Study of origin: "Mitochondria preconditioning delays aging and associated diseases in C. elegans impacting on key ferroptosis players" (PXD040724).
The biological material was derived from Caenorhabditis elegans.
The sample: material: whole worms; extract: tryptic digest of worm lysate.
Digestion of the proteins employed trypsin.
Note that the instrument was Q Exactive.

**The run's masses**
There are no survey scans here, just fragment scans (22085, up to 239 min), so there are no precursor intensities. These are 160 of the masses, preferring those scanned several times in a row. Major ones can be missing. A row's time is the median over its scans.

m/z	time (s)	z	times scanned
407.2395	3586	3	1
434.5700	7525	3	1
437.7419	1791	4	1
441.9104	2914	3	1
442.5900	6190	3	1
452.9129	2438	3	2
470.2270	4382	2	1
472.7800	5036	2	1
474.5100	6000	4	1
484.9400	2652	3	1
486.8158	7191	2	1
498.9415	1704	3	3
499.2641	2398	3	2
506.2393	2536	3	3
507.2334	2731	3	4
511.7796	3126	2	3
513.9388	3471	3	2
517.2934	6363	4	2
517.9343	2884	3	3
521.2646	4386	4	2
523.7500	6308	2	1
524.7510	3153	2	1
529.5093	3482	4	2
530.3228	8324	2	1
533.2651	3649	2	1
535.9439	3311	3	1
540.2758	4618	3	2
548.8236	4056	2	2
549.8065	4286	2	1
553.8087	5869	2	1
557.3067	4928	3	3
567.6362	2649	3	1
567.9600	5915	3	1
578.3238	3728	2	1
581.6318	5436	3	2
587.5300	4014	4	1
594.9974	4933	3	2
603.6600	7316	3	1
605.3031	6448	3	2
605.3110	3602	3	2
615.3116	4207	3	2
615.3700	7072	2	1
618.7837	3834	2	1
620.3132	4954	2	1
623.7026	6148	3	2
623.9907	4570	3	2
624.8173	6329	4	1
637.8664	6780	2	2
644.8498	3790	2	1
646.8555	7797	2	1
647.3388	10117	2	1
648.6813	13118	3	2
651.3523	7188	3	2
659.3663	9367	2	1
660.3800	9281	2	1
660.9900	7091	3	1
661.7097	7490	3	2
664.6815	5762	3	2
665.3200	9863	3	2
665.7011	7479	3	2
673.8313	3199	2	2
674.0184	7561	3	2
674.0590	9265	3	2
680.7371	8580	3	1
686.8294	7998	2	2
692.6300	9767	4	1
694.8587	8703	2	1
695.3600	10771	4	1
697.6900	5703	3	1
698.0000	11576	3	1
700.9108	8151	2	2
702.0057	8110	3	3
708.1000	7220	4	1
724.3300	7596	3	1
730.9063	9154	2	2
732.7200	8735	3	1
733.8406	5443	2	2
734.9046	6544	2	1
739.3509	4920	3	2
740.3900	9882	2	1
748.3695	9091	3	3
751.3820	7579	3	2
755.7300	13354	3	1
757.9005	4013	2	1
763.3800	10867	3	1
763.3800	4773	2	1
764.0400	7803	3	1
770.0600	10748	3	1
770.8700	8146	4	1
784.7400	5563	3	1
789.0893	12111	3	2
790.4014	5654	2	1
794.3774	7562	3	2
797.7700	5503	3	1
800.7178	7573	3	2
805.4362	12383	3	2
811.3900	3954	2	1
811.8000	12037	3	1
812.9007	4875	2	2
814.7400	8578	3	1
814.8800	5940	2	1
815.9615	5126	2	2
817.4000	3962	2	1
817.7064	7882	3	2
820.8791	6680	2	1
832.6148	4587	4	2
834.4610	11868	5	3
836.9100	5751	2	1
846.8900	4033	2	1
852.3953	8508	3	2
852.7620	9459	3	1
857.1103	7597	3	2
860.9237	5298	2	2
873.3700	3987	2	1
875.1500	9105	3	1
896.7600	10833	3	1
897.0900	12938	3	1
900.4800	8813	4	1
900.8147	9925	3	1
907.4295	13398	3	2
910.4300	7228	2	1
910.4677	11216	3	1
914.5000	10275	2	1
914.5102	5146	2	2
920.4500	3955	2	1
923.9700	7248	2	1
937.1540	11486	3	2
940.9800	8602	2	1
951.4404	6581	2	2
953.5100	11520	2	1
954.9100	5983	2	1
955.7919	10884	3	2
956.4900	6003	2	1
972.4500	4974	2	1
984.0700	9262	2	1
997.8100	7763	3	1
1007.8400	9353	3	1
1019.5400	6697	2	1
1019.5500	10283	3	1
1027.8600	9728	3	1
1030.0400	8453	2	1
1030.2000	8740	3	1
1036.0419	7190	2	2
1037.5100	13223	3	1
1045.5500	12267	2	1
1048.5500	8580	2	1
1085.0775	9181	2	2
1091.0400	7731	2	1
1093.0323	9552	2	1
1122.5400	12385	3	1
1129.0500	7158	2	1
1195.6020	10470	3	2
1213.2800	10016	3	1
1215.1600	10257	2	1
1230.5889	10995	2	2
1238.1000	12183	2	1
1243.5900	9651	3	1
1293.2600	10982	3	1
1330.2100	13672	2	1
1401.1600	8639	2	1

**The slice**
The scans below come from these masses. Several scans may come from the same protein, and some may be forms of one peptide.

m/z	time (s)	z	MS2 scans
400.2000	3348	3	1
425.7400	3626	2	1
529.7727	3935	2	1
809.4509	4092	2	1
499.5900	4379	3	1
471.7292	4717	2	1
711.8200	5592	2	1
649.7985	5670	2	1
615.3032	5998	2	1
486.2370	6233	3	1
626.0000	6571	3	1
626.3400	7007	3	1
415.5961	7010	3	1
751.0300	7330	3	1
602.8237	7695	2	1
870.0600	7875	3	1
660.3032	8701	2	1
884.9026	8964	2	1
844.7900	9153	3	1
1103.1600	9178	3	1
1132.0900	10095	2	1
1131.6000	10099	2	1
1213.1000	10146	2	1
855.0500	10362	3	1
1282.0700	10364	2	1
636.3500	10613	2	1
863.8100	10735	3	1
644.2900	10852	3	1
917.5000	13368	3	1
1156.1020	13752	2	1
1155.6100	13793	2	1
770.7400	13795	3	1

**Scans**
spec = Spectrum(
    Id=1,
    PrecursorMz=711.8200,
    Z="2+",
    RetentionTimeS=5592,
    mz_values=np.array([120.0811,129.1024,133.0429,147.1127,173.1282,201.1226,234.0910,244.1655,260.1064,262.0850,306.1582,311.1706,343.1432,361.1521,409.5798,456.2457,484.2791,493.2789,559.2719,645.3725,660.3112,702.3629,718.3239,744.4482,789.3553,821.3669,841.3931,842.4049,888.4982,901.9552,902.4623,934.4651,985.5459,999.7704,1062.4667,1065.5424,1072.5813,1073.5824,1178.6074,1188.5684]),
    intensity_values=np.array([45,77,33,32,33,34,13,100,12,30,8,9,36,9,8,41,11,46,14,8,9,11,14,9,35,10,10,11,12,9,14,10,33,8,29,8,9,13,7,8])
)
Assigned peaks: 147.1127 = y1 +K | 244.1655 = y2 +P | 456.2457 = y4 +PD | 718.3239 = y6 +MM | 789.3553 = y7 +A | 1062.4667 = y9 +C(cam)L | 262.0850 = b2 +C(cam)T | 361.1521 = b3 +V | 129.1024 = y1-H2O | 343.1432 = b3-H2O | 133.0429 = a1 | 234.0910 = a2 | 173.1282 = int(TV-CO) | 201.1226 = int(TV) | 260.1064 = int(VC(cam))
Possible identities:
* C(cam)TVC(cam)LAMMPDPK (99%)
From: Nx (znf-706, G5EDA6)

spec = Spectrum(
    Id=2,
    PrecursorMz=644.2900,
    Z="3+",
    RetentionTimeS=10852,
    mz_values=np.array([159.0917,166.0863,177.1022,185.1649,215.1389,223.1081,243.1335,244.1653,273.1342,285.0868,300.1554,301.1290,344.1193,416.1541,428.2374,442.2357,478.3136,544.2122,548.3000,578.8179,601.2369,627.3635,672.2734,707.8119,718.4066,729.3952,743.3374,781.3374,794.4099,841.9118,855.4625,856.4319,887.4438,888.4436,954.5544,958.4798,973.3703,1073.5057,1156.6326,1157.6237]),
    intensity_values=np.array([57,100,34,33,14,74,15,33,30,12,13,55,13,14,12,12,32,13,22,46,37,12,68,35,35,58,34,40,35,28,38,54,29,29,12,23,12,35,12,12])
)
Assigned peaks: 166.0863 = y1 +F | 223.1081 = y2 +G | 887.4438 = y7 | 958.4798 = y8 +A | 1073.5057 = y9 +D | 301.1290 = b2 +HY | 416.1541 = b3 +D | 544.2122 = b4 +Q | 601.2369 = b5 +G | 672.2734 = b6 +A | 973.3703 = b8 +WD | 707.8119 = b12++ | 781.3374 = b13++ +F | 273.1342 = a2 | 159.0917 = Imm-W | 888.4436 = y7 iso1
Possible identities:
* HYDQGAWDAVRDFFGF (99%)
From: Lipoprotein (C01G6.3, Q17572)

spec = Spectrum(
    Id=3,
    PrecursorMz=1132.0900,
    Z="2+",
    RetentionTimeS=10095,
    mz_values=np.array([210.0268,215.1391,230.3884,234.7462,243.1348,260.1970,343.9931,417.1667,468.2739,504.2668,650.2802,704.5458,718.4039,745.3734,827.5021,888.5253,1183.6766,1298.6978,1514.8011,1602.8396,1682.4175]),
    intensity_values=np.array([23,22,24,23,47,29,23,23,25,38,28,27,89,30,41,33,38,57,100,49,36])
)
Assigned peaks: 260.1970 = y2 +IK | 504.2668 = y4 +DE | 718.4039 = y6 +TI | 1183.6766 = y11 | 1298.6978 = y12 +D | 1514.8011 = y14 +SE | 243.1348 = b2 +EL | 215.1391 = a2
Possible identities:
* ELLTGFSSEDGPIVVTIDEIK with an M+1 precursor (90%)
From: Activator of Hsp90 ATPase AHSA1-like N-terminal domain-containing protein (ahsa-1, Q93168)

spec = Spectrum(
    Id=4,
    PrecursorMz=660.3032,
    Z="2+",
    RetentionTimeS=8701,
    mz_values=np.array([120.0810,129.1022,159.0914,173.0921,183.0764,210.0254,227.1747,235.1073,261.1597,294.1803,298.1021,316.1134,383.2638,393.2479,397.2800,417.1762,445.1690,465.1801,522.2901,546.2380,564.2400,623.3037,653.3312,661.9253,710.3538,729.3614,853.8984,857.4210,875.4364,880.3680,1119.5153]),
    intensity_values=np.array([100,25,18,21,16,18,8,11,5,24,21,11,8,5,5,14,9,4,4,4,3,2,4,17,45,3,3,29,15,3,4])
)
Assigned peaks: 294.1803 = y2 +FK | 393.2479 = y3 +V | 522.2901 = y4 +E | 653.3312 = y5 +M | 710.3538 = y6 +G | 857.4210 = y7 +F | 1119.5153 = y9 +DF | 316.1134 = b3 +EAD | 129.1022 = y1-H2O | 183.0764 = b2-H2O | 298.1021 = b3-H2O | 445.1690 = b4-H2O | 173.0921 = a2 | 417.1762 = int(GMEV) | 465.1801 = int(FGME) | 120.0810 = Imm-F
Possible identities:
* EADFFGMEVFK (99%)
From: BTB domain-containing protein (CELE_F46G10.1, Q20476)

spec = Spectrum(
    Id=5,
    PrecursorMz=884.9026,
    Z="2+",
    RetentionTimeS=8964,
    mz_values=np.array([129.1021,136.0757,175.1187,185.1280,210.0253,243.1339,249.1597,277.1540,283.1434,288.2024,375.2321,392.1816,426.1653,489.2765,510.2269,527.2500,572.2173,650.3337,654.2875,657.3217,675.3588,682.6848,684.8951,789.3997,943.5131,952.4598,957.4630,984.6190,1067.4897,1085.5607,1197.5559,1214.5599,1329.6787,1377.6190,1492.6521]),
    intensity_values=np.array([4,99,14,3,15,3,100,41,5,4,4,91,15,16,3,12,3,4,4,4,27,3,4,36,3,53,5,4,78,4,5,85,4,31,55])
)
Assigned peaks: 175.1187 = y1 +R | 288.2024 = y2 +L | 375.2321 = y3 +S | 489.2765 = y4 +N | 675.3588 = y5 +W | 789.3997 = y6 +N | 952.4598 = y7 +Y | 1067.4897 = y8 +D | 1214.5599 = y9 +F | 1377.6190 = y10 +Y | 1492.6521 = y11 +D | 277.1540 = b2 +YL | 392.1816 = b3 +D | 249.1597 = a2 | 426.1653 = int(DYF) | 136.0757 = Imm-Y
Possible identities:
* YLDYFDYNWNSLR (99%)
From: Lipoprotein (C01G6.3, Q17572)

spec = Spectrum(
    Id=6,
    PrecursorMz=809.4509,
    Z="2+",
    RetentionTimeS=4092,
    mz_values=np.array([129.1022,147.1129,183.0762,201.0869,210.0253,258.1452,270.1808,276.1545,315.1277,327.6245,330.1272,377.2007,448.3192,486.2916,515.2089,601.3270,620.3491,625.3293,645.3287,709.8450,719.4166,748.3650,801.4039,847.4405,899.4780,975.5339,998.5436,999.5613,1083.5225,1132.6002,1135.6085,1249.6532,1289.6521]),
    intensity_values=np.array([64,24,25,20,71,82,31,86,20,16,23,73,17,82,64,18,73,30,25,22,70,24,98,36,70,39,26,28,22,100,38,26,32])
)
Assigned peaks: 147.1129 = y1 +K | 276.1545 = y2 +E | 486.2916 = y4 +PI | 899.4780 = y8 | 998.5436 = y9 +V | 1135.6085 = y10 +H | 1249.6532 = y11 +N | 625.3293 = y11++ | 270.1808 = b3 +LGV | 620.3491 = b6 +VNH | 719.4166 = b7 +V | 1132.6002 = b11 | 129.1022 = y1-H2O | 258.1452 = y2-H2O | 183.0762 = int(EA-H2O) | 201.0869 = int(EA) | 315.1277 = int(EAN)
Possible identities:
* LGVVNHVVEANPIEK (99%)
From: Enoyl-CoA hydratase, mitochondrial (ech-5, O45106)

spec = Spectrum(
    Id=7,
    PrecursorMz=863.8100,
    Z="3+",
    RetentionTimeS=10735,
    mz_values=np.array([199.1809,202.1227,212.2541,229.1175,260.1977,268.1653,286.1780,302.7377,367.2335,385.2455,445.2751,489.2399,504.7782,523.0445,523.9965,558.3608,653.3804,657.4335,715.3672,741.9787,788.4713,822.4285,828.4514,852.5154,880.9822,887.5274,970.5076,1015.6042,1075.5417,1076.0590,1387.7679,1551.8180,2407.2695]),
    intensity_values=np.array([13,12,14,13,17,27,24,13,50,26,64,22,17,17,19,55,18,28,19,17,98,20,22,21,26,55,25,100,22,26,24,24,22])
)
Assigned peaks: 260.1977 = y2 +LK | 445.2751 = y4 +GQ | 558.3608 = y5 +L | 657.4335 = y6 +V | 788.4713 = y7 +M | 887.5274 = y8 +V | 1015.6042 = y9 +Q | 1387.7679 = y13 | 880.9822 = y16++ +PLY | 286.1780 = b3 +AIT | 385.2455 = b4 +V | 828.4514 = b8 | 268.1653 = b3-H2O | 367.2335 = b4-H2O | 229.1175 = int(ID)
Possible identities:
* AITVIDSQPLYDGSIQVMVLGQLK with an M+1 precursor (90%)
From: Probable nuclear transport factor 2 (ran-4, Q21735)

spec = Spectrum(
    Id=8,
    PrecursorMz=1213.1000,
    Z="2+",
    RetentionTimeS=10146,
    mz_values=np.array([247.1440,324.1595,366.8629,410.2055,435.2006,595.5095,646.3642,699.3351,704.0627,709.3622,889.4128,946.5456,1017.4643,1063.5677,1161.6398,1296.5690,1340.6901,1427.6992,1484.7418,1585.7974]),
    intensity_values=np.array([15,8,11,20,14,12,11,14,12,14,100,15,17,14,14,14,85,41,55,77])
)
Assigned peaks: 435.2006 = y3 +EMR | 889.4128 = y7 | 1017.4643 = y8 +Q | 1340.6901 = y11 +PII | 1427.6992 = y12 +S | 1484.7418 = y13 +G | 1585.7974 = y14 +T | 247.1440 = b2 +VF | 410.2055 = b3 +Y
Possible identities:
* VFYMEGITGSPIIQPLEDEMR (90%)
From: Amidase domain-containing protein (CELE_Y53F4B.18, Q9NAB7)

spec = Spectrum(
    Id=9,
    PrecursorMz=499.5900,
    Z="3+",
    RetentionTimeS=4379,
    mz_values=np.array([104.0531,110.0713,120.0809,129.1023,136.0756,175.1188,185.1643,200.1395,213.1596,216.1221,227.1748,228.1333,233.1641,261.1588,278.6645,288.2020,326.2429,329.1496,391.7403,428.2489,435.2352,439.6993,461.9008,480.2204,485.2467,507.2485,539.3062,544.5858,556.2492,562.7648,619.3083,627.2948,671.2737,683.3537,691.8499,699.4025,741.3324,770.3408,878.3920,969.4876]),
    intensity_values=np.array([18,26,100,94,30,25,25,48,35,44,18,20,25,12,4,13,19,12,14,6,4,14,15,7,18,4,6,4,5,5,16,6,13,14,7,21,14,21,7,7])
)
Assigned peaks: 175.1188 = y1 +R | 480.2204 = y4 +MSS | 627.2948 = y5 +F | 741.3324 = y6 +N | 878.3920 = y7 +H | 439.6993 = y7++ | 562.7648 = y9++ +FV | 619.3083 = y10++ +L | 683.3537 = y11++ +K | 104.0531 = Imm-M | 110.0713 = Imm-H | 120.0809 = Imm-F
Possible identities:
* MKLFVHNFMSSR (99%)
From: Multifunctional methyltransferase subunit TRM112-like protein (C04H5.1, O45241)

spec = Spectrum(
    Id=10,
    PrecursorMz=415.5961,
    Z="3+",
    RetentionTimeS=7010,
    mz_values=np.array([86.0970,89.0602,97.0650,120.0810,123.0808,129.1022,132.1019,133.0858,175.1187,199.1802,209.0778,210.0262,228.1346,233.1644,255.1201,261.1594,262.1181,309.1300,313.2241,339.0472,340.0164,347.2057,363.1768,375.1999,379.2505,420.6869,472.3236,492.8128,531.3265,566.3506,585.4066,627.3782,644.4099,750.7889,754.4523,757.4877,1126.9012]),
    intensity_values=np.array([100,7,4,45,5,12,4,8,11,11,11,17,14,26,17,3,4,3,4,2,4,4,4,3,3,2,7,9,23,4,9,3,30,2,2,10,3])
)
Assigned peaks: 175.1187 = y1 +R | 531.3265 = y4 +DIK | 644.4099 = y5 +L | 757.4877 = y6 +I | 379.2505 = y6++ | 492.8128 = y9++ +GGL | 566.3506 = y10++ +F | 261.1594 = b2 +LF | 375.1999 = b4 +GG | 627.3782 = y5-NH3 | 233.1644 = a2 | 347.2057 = a4 | 228.1346 = int(GGL) | 262.1181 = int(FGG) | 86.0970 = Imm-L/I | 120.0810 = Imm-F
Possible identities:
* LFGGLILDIKR (99%)
From: Anion exchange protein (abts-1, B3WFV9)

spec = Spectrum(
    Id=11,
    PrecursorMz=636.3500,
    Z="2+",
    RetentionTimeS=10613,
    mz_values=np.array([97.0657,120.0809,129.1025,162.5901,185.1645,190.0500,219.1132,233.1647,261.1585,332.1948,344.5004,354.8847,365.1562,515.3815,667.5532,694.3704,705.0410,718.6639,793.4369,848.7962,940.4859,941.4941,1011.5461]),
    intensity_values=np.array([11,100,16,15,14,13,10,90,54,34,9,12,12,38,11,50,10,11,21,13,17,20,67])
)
Assigned peaks: 694.3704 = y5 | 793.4369 = y6 +V | 1011.5461 = y8 +AF | 261.1585 = b2 +LF | 332.1948 = b3 +A | 233.1647 = a2 | 219.1132 = int(FA) | 120.0809 = Imm-F
Possible identities:
* LFAFVLQFMR (90%)
From: BTB domain-containing protein (CELE_F46G10.1, Q20476)

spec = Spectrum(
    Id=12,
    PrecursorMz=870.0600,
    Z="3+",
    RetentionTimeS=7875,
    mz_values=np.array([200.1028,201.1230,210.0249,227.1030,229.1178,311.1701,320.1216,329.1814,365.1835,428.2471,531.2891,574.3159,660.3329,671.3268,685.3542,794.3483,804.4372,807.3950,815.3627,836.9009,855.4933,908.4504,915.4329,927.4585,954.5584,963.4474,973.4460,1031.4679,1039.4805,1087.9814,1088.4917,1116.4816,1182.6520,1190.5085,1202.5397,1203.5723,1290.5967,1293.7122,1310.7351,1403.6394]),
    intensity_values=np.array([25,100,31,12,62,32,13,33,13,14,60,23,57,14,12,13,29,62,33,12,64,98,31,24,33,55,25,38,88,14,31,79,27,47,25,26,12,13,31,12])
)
Assigned peaks: 531.2891 = y5 | 660.3329 = y6 +E | 807.3950 = y7 +F | 908.4504 = y8 +T | 1039.4805 = y9 +M | 1202.5397 = y10 +Y | 1403.6394 = y12 +NS | 200.1028 = b2 +AQ | 685.3542 = b7 | 963.4474 = b9 +YD | 201.1230 = y2-NH3 | 329.1814 = y3-NH3 | 229.1178 = int(DL)
Possible identities:
* AQGLSDLYDP(ox)ENSYMTFEGQQAK (65%)
* AQGLSDLYDPENSYM(ox)TFEGQQAK (25%)
Same sequence; the site is what is uncertain.
From: Probable nuclear transport factor 2 (ran-4, Q21735)

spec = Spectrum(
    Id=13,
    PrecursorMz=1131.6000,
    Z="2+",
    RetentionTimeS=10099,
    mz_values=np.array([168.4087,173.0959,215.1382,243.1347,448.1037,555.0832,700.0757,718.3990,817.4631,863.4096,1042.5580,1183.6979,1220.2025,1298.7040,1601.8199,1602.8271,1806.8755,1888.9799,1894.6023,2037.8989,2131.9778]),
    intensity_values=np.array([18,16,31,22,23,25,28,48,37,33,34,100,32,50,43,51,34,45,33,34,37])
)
Assigned peaks: 718.3990 = y6 | 817.4631 = y7 +V | 1183.6979 = y11 | 1298.7040 = y12 +D | 1601.8199 = y15 +SSE | 243.1347 = b2 +EL | 1888.9799 = y18-H2O | 215.1382 = a2 | 1602.8271 = y15 iso1
Possible identities:
* ELLTGFSSEDGPIVVTIDEIK (90%)
From: Activator of Hsp90 ATPase AHSA1-like N-terminal domain-containing protein (ahsa-1, Q93168)

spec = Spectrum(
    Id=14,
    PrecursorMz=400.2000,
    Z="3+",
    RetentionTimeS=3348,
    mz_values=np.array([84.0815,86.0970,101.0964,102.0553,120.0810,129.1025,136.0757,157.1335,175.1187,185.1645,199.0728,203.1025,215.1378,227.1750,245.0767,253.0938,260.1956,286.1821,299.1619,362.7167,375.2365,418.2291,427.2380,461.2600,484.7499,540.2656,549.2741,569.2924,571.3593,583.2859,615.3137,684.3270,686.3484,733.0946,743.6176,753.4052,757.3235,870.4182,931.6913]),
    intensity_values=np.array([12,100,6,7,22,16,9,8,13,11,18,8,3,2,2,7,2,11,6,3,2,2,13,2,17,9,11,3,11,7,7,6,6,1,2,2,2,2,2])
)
Assigned peaks: 175.1187 = y1 +R | 362.7167 = y5++ | 427.2380 = y6++ +E | 484.7499 = y7++ +D | 549.2741 = y8++ +E | 461.2600 = y3-NH3 | 418.2291 = y6-H2O++ | 540.2656 = y8-H2O++ | 203.1025 = a2 | 102.0553 = Imm-E | 120.0810 = Imm-F
Possible identities:
* TEDEFVFRR (99%)
From: Lipoprotein (C01G6.3, Q17572)

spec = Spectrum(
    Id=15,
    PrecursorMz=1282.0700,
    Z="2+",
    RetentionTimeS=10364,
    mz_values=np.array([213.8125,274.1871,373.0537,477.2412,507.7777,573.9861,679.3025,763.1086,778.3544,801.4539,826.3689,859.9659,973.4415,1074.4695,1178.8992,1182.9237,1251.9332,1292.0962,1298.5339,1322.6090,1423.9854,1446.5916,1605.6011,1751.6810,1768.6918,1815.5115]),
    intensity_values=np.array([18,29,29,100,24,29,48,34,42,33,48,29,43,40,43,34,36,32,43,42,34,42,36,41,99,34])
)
Assigned peaks: 274.1871 = y2 +VR | 778.3544 = y6 | 1298.5339 = y10 | 1768.6918 = y13 +YC(cam)F | 1751.6810 = y13-NH3
Possible identities:
* VLFGTYIYC(cam)FEEFDTQC(cam)DVR with an M+1 precursor (85%)
* other (15%)
From: Lipoprotein (C01G6.3, Q17572)

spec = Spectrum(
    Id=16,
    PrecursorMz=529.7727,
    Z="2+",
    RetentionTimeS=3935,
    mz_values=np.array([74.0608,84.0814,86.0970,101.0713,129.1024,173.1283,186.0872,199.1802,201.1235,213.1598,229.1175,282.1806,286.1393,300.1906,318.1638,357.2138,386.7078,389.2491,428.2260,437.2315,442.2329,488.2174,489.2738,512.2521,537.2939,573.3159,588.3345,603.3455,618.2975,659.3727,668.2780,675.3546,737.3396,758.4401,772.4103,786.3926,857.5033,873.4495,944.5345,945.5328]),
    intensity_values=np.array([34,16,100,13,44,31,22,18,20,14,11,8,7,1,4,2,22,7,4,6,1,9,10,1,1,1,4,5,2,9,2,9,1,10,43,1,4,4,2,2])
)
Assigned peaks: 489.2738 = y4 | 675.3546 = y5 +W | 772.4103 = y6 +P | 386.7078 = y6++ | 873.4495 = y7 +T | 437.2315 = y7++ | 186.0872 = b2 +NA | 428.2260 = y7-H2O++ | 173.1283 = int(SL-CO) | 201.1235 = int(SL) | 74.0608 = Imm-T | 86.0970 = Imm-L/I
Possible identities:
* NATPWSLNR (99%)
From: Activator of Hsp90 ATPase AHSA1-like N-terminal domain-containing protein (ahsa-1, Q93168)

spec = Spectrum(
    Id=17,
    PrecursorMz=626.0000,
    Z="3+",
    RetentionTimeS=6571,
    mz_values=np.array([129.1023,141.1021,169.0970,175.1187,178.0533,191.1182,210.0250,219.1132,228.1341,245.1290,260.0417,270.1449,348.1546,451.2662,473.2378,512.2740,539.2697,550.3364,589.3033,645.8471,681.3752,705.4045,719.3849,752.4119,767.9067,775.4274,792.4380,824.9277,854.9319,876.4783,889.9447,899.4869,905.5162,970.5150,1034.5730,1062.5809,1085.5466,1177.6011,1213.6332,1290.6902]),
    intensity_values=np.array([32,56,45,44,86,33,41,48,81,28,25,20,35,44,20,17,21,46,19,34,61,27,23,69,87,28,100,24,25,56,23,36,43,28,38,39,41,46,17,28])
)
Assigned peaks: 175.1187 = y1 +R | 775.4274 = y6 | 876.4783 = y7 +T | 1062.5809 = y9 +SV | 1177.6011 = y10 +D | 589.3033 = y10++ | 1290.6902 = y11 +L | 645.8471 = y11++ | 719.3849 = y12++ +F | 767.9067 = y13++ +P | 512.2740 = y13+++ | 824.9277 = y14++ +N | 228.1341 = b2 +IN | 681.3752 = b6-H2O | 473.2378 = int(PFLD)
Possible identities:
* INNPFLDSVTEETIKR (99%)
From: Lipoprotein (C01G6.3, Q17572)

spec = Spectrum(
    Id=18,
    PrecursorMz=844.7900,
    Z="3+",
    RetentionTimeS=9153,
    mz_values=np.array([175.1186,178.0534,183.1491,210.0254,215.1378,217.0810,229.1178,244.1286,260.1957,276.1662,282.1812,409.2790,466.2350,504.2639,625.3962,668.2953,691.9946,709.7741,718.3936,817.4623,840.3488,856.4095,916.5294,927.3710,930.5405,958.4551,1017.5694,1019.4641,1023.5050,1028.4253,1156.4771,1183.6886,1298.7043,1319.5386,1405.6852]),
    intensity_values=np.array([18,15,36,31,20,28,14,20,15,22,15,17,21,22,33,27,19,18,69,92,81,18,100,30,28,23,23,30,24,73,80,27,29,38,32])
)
Assigned peaks: 260.1957 = y2 +IK | 504.2639 = y4 +DE | 718.3936 = y6 +TI | 817.4623 = y7 +V | 916.5294 = y8 +V | 1183.6886 = y11 +GPI | 1298.7043 = y12 +D | 625.3962 = b5 | 930.5405 = b8 +TGF | 1017.5694 = b9 +S | 1405.6852 = b13 | 409.2790 = int(PIVV)
Possible identities:
* LRELLTGFSSEDGPIVVTIDEIK with an M+1 precursor (99%)
From: Activator of Hsp90 ATPase AHSA1-like N-terminal domain-containing protein (ahsa-1, Q93168)

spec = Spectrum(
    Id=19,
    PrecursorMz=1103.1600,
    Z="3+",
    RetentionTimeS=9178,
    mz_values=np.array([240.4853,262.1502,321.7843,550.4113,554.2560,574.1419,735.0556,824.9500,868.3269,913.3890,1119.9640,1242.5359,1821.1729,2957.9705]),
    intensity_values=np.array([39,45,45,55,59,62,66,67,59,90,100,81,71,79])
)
Assigned peaks: 262.1502 = y2 +SR | 554.2560 = y4 +EY | 913.3890 = y7 +NMN | 1242.5359 = y10 +NTN
Possible identities:
* QHC(cam)VPYTLDLNEFVNSFNTNNMNEYSR with an M+1 precursor (45%)
* QHC(cam)VPYTLDLNEFVN(deam)SFNTNNMNEYSR (5%)
* QHC(cam)VPYTLDLN(deam)EFVNSFNTNNMNEYSR (5%)
* other (45%)
Either deamidation, or the instrument picked a heavier isotope.
From: Lipoprotein (C01G6.3, Q17572), if the peptide is right

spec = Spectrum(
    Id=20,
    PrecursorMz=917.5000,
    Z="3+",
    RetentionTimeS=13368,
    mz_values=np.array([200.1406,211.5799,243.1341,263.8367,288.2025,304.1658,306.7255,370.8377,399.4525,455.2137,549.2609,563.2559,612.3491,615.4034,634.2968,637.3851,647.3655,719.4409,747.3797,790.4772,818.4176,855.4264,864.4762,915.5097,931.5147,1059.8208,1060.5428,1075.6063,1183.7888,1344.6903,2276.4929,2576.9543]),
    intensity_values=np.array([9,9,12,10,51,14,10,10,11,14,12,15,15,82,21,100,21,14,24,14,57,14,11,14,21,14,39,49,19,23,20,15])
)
Assigned peaks: 288.2025 = y2 +IR | 563.2559 = y4 +C(cam)D | 634.2968 = y5 +A | 747.3797 = y6 +L | 818.4176 = y7 +A | 1060.5428 = y9 +EL | 1344.6903 = y13 | 719.4409 = b7 | 790.4772 = b8 +A | 1075.6063 = b11 +IDG | 243.1341 = int(LE)
Possible identities:
* LPQPVIAAIDGFALGGGLELALAC(cam)DIR (90%)
From: Enoyl-CoA hydratase, mitochondrial (ech-5, O45106)

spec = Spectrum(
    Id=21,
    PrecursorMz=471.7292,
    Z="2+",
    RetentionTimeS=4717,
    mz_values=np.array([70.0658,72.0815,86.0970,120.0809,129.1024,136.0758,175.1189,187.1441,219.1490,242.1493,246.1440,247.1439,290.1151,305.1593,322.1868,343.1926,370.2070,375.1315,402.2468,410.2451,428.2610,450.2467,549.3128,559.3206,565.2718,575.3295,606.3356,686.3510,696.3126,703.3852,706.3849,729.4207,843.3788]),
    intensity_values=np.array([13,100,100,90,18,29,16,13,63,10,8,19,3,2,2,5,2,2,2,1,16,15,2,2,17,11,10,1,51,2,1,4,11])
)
Assigned peaks: 175.1189 = y1 +R | 322.1868 = y2 +F | 450.2467 = y3 +Q | 565.2718 = y4 +D | 696.3126 = y5 +M | 843.3788 = y6 +F | 247.1439 = b2 +VF | 305.1593 = y2-NH3 | 219.1490 = a2 | 375.1315 = int(MDQ) | 72.0815 = Imm-V | 120.0809 = Imm-F
Possible identities:
* VFMDQFR (99%)
From: Enoyl-CoA hydratase, mitochondrial (ech-5, O45106)

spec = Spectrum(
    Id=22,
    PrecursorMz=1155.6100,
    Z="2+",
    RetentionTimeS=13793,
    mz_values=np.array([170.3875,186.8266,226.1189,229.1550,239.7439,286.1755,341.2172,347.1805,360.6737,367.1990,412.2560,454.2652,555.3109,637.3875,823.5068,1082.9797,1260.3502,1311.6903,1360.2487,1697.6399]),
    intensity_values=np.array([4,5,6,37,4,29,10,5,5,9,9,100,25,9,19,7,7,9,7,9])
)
Assigned peaks: 229.1550 = y2 +PL | 286.1755 = y3 +G | 454.2652 = y5 +PA | 555.3109 = y6 +T | 341.2172 = b3 +NLI | 412.2560 = b4 +A | 823.5068 = b8 | 226.1189 = int(PAG)
Possible identities:
* NLIAIAQVLEEGFNGWTPAGPL (90%)
From: Amidase domain-containing protein (CELE_Y53F4B.18, Q9NAB7)

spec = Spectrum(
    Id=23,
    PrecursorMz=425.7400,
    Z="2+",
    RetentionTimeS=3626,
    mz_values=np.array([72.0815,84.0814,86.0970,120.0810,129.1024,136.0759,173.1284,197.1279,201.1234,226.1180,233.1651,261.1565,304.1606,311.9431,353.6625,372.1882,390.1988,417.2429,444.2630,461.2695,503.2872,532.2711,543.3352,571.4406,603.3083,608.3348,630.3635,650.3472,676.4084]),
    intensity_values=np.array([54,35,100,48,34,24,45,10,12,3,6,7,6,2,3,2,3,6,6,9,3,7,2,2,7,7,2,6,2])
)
Assigned peaks: 261.1565 = y2 +NK | 390.1988 = y3 +E | 503.2872 = y4 +L | 650.3472 = y5 +F | 201.1234 = b2 +SL | 461.2695 = b4 +FL | 129.1024 = y1-H2O | 372.1882 = y3-H2O | 173.1284 = a2 | 84.0814 = Imm-K-NH3 | 86.0970 = Imm-L/I | 120.0810 = Imm-F
Possible identities:
* SLFLENK (90%)
From: Lipoprotein (C01G6.3, Q17572)

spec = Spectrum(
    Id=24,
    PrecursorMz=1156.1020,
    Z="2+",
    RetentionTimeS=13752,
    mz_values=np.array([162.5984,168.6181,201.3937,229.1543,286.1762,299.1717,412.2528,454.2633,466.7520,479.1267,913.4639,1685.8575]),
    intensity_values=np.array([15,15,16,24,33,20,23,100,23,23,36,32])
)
Compared with scan 22, the neutral mass is about 0.98 Da heavier. Recurring here: scan 22's b4, y2, y3 and y5.
Assigned peaks: 229.1543 = y2 +PL | 286.1762 = y3 +G | 454.2633 = y5 +PA | 412.2528 = b4 | 299.1717 = int(AQV)
Possible identities:
* NLIAIAQVLEEGFN(deam)GWTPAGPL (50%)
* NLIAIAQVLEEGFNGWTPAGPL with an M+1 precursor (5%)
* other (45%)
Either deamidation, or the instrument picked a heavier isotope.
From: Amidase domain-containing protein (CELE_Y53F4B.18, Q9NAB7), if the peptide is right

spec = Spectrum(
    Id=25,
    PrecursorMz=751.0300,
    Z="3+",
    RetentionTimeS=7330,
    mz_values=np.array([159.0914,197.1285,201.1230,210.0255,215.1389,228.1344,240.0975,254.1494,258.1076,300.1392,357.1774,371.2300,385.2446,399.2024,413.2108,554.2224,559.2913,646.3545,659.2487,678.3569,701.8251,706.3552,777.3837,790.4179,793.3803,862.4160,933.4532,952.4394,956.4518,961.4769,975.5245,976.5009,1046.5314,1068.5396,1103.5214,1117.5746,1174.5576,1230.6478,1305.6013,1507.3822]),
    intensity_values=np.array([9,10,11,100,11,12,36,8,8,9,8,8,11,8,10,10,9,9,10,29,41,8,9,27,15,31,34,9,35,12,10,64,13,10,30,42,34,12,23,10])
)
Assigned peaks: 862.4160 = y7 | 933.4532 = y8 +A | 1046.5314 = y9 +L | 1117.5746 = y10 +A | 559.2913 = y10++ | 1230.6478 = y11 +I | 961.4769 = y17++ | 258.1076 = b2 +EQ | 240.0975 = b2-H2O | 554.2224 = b5-H2O
Possible identities:
* EQANEVDSFIALADEDDIKK with an M+1 precursor (90%)
From: Amidase domain-containing protein (CELE_Y53F4B.18, Q9NAB7)

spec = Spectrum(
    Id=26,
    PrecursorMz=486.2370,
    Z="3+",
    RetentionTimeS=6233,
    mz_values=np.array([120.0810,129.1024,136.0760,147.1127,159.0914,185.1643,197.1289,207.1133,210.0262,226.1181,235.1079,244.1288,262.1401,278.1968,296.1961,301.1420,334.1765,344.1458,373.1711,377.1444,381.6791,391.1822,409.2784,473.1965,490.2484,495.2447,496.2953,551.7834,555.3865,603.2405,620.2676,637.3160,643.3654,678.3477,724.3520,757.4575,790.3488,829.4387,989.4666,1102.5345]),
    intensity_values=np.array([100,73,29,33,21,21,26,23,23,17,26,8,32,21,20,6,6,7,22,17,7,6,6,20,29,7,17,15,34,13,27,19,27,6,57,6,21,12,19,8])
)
Assigned peaks: 147.1127 = y1 +K | 262.1401 = y2 +D | 391.1822 = y3 +E | 490.2484 = y4 +V | 637.3160 = y5 +F | 724.3520 = y6 +S | 244.1288 = b2 +DK | 473.1965 = b4 +ND | 620.2676 = b5 +F | 129.1024 = y1-H2O | 373.1711 = y3-H2O | 226.1181 = b2-H2O | 603.2405 = b5-NH3 | 207.1133 = int(SF-CO) | 235.1079 = int(SF) | 334.1765 = int(SFV) | 344.1458 = int(VED) | 377.1444 = int(NDF) | 120.0810 = Imm-F
Possible identities:
* DKNDFISFVEDK (99%)
From: Thioredoxin-related transmembrane protein 1 (dpy-11, G5EC91)

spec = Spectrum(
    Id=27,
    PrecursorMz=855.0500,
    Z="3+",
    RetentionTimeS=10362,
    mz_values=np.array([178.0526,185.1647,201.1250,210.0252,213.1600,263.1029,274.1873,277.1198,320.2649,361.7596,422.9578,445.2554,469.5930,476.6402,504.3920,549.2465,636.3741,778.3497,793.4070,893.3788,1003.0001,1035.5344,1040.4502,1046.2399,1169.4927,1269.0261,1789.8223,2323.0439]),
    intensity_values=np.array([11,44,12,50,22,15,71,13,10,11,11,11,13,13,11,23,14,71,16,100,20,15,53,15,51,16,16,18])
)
Assigned peaks: 274.1873 = y2 +VR | 549.2465 = y4 +C(cam)D | 778.3497 = y6 +TQ | 893.3788 = y7 +D | 1040.4502 = y8 +F | 1169.4927 = y9 +E | 213.1600 = b2 +VL | 185.1647 = a2 | 263.1029 = int(FD) | 277.1198 = int(FE)
Possible identities:
* VLFGTYIYC(cam)FEEFDTQC(cam)DVR with an M+1 precursor (90%)
From: Lipoprotein (C01G6.3, Q17572)

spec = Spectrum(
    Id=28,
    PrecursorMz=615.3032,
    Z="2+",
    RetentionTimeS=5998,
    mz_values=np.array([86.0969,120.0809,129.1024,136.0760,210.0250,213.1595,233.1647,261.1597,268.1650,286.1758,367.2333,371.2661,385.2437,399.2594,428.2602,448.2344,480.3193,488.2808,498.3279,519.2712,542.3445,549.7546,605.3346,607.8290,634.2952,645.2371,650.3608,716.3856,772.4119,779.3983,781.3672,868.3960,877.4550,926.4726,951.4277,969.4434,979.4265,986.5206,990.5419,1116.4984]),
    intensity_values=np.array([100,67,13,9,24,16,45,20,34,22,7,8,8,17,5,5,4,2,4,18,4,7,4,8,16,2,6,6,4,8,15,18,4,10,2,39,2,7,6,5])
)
Assigned peaks: 448.2344 = y3 +IC(cam)R | 519.2712 = y4 +A | 634.2952 = y5 +D | 781.3672 = y6 +F | 868.3960 = y7 +S | 969.4434 = y8 +T | 1116.4984 = y9 +F | 261.1597 = b2 +IF | 951.4277 = y8-H2O | 549.7546 = y9-H2O++ | 877.4550 = b8-H2O | 233.1647 = a2 | 86.0969 = Imm-L/I | 120.0809 = Imm-F
Possible identities:
* IFTSFDAIC(cam)R (99%)
From: Lipoprotein (C01G6.3, Q17572)

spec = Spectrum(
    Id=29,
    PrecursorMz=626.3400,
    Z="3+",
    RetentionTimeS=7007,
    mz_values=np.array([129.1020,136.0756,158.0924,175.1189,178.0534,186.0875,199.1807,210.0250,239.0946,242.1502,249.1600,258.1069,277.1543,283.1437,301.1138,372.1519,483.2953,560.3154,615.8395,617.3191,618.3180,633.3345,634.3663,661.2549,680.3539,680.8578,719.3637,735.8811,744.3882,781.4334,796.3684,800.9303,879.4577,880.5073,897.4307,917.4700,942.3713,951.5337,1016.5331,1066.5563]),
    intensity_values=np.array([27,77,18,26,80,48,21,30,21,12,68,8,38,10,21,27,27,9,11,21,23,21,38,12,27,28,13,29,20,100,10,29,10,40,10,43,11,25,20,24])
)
Assigned peaks: 175.1189 = y1 +R | 560.3154 = y4 +KEQ | 917.4700 = y7 +DIE | 1016.5331 = y8 +V | 615.8395 = y10++ +TL | 680.3539 = y11++ +E | 744.3882 = y12++ +Q | 800.9303 = y13++ +I | 277.1543 = b2 +YL | 158.0924 = y1-NH3 | 735.8811 = y12-NH3++ | 249.1600 = a2 | 136.0756 = Imm-Y | 680.8578 = y11++ iso1
Possible identities:
* YLIQETLVDIEKEQR (99%)
From: BTB domain-containing protein (CELE_F46G10.1, Q20476)

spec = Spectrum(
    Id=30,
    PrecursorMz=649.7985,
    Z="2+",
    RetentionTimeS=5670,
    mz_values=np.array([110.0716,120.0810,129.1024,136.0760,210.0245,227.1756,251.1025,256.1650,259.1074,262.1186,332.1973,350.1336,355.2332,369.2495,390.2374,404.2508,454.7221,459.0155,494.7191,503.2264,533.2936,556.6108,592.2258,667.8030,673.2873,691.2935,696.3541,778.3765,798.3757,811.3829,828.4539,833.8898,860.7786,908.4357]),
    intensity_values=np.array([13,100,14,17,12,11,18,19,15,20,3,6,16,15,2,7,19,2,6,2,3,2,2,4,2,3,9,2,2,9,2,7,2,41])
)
Assigned peaks: 404.2508 = y4 | 533.2936 = y5 +E | 696.3541 = y6 +Y | 811.3829 = y7 +D | 908.4357 = y8 +P | 454.7221 = y8++ | 129.1024 = y1-H2O | 503.2264 = y9-NH3++ | 259.1074 = b2-H2O | 262.1186 = int(FN) | 592.2258 = int(PDYES) | 691.2935 = int(PDYESV) | 120.0810 = Imm-F | 136.0760 = Imm-Y
Possible identities:
* (ac)-SFNPDYESVAK (99%)
From: Probable nuclear transport factor 2 (ran-4, Q21735)

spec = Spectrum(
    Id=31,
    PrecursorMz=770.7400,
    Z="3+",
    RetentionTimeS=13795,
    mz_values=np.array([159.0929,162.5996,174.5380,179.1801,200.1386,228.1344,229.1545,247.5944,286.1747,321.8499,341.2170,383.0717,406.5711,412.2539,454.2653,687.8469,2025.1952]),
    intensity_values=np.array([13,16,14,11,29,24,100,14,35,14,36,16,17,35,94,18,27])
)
Same neutral mass as scan 22, in a different charge state and at about the same time. The peaks in common include that scan's b3, b4, y2, y3 and y5.
Assigned peaks: 229.1545 = y2 +PL | 286.1747 = y3 +G | 454.2653 = y5 +PA | 228.1344 = b2 +NL | 341.2170 = b3 +I | 412.2539 = b4 +A | 200.1386 = a2 | 159.0929 = Imm-W
Possible identities:
* NLIAIAQVLEEGFNGWTPAGPL (90%)
From: Amidase domain-containing protein (CELE_Y53F4B.18, Q9NAB7)

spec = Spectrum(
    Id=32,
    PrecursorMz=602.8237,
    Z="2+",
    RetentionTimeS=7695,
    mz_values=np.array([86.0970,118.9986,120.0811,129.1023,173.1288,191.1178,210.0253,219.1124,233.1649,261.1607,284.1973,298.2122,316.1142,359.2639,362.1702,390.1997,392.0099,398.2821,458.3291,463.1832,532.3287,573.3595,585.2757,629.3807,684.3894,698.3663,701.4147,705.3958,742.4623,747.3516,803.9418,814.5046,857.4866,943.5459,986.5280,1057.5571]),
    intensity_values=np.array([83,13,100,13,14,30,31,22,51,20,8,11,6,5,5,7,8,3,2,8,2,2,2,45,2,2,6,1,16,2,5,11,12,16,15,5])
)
Assigned peaks: 532.3287 = y4 | 629.3807 = y5 +P | 742.4623 = y6 +L | 857.4866 = y7 +D | 986.5280 = y8 +E | 1057.5571 = y9 +A | 219.1124 = b2 +FA | 463.1832 = b4 +ED | 191.1178 = a2 | 316.1142 = int(AED) | 86.0970 = Imm-L/I | 120.0811 = Imm-F
Possible identities:
* FAEDLPLMLR (99%)
From: Amidase domain-containing protein (CELE_Y53F4B.18, Q9NAB7)

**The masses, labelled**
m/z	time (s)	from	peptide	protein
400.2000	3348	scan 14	TEDEFVFRR	C01G6.3
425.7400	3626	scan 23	SLFLENK	C01G6.3
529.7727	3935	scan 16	NATPWSLNR	ahsa-1
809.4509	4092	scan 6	LGVVNHVVEANPIEK	ech-5
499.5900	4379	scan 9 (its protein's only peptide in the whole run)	MKLFVHNFMSSR	C04H5.1 (rests on one peptide)
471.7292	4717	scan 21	VFMDQFR	ech-5
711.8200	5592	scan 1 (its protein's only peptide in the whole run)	C(cam)TVC(cam)LAMMPDPK	znf-706 (rests on one peptide)
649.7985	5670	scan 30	(ac)-SFNPDYESVAK	ran-4
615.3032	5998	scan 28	IFTSFDAIC(cam)R	C01G6.3
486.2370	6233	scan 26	DKNDFISFVEDK	dpy-11
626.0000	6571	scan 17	INNPFLDSVTEETIKR	C01G6.3
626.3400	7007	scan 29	YLIQETLVDIEKEQR	BTB domain-containing protein (Q20476)
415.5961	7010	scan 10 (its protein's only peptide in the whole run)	LFGGLILDIKR	abts-1 (rests on one peptide)
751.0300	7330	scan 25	EQANEVDSFIALADEDDIKK with an M+1 precursor	Amidase domain-containing protein (Q9NAB7)
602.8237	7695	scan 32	FAEDLPLMLR	Amidase domain-containing protein (Q9NAB7)
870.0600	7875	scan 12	AQGLSDLYDP(ox)ENSYMTFEGQQAK (site uncertain)	ran-4
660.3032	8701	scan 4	EADFFGMEVFK	BTB domain-containing protein (Q20476)
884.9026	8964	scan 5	YLDYFDYNWNSLR	C01G6.3
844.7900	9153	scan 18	LRELLTGFSSEDGPIVVTIDEIK with an M+1 precursor	ahsa-1
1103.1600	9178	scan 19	QHC(cam)VPYTLDLNEFVNSFNTNNMNEYSR with an M+1 precursor (only a guess)	C01G6.3, if the peptide is right
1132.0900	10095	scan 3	ELLTGFSSEDGPIVVTIDEIK with an M+1 precursor	ahsa-1
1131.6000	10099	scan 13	ELLTGFSSEDGPIVVTIDEIK	ahsa-1
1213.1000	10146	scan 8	VFYMEGITGSPIIQPLEDEMR	Amidase domain-containing protein (Q9NAB7)
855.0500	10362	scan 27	VLFGTYIYC(cam)FEEFDTQC(cam)DVR with an M+1 precursor	C01G6.3
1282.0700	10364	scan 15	VLFGTYIYC(cam)FEEFDTQC(cam)DVR with an M+1 precursor	C01G6.3
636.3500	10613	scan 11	LFAFVLQFMR	BTB domain-containing protein (Q20476)
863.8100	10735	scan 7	AITVIDSQPLYDGSIQVMVLGQLK with an M+1 precursor	ran-4
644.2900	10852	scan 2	HYDQGAWDAVRDFFGF	C01G6.3
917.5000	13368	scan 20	LPQPVIAAIDGFALGGGLELALAC(cam)DIR	ech-5
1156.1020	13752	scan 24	NLIAIAQVLEEGFN(deam)GWTPAGPL (uncertain)	Amidase domain-containing protein (Q9NAB7), if the peptide is right
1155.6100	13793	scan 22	NLIAIAQVLEEGFNGWTPAGPL	Amidase domain-containing protein (Q9NAB7)
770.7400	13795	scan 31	NLIAIAQVLEEGFNGWTPAGPL	Amidase domain-containing protein (Q9NAB7)

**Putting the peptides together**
- Scans 2, 5, 14, 15, 17, 23, 27 and 28: 7 peptides of Lipoprotein (C01G6.3, Q17572). These scans cover residues 75-84, 108-120, 127-149, 235-254, 266-274 and 372-387 of its 387 residues. Scan 19 may belong here too.
- Scans 3, 13, 16 and 18: 3 peptides of Activator of Hsp90 ATPase AHSA1-like N-terminal domain-containing protein (ahsa-1, Q93168). These scans cover residues 31-62 of its 342 residues.
- Scans 4, 11 and 29: 3 peptides of BTB domain-containing protein (CELE_F46G10.1, Q20476). These scans cover residues 96-105 and 125-150 of its 178 residues.
- Scans 6, 20 and 21: 3 peptides of Enoyl-CoA hydratase, mitochondrial (ech-5, O45106). These scans cover residues 59-65, 124-150 and 204-218 of its 287 residues.
- Scans 7, 12 and 30: 3 peptides of Probable nuclear transport factor 2 (ran-4, Q21735). These scans cover residues 2-12, 31-53 and 73-96 of its 133 residues.
- Scans 8, 22, 25, 31 and 32: 4 peptides of Amidase domain-containing protein (CELE_Y53F4B.18, Q9NAB7). These scans cover residues 100-119, 278-287, 310-330 and 514-535 of its 535 residues. Scan 24 may belong here too.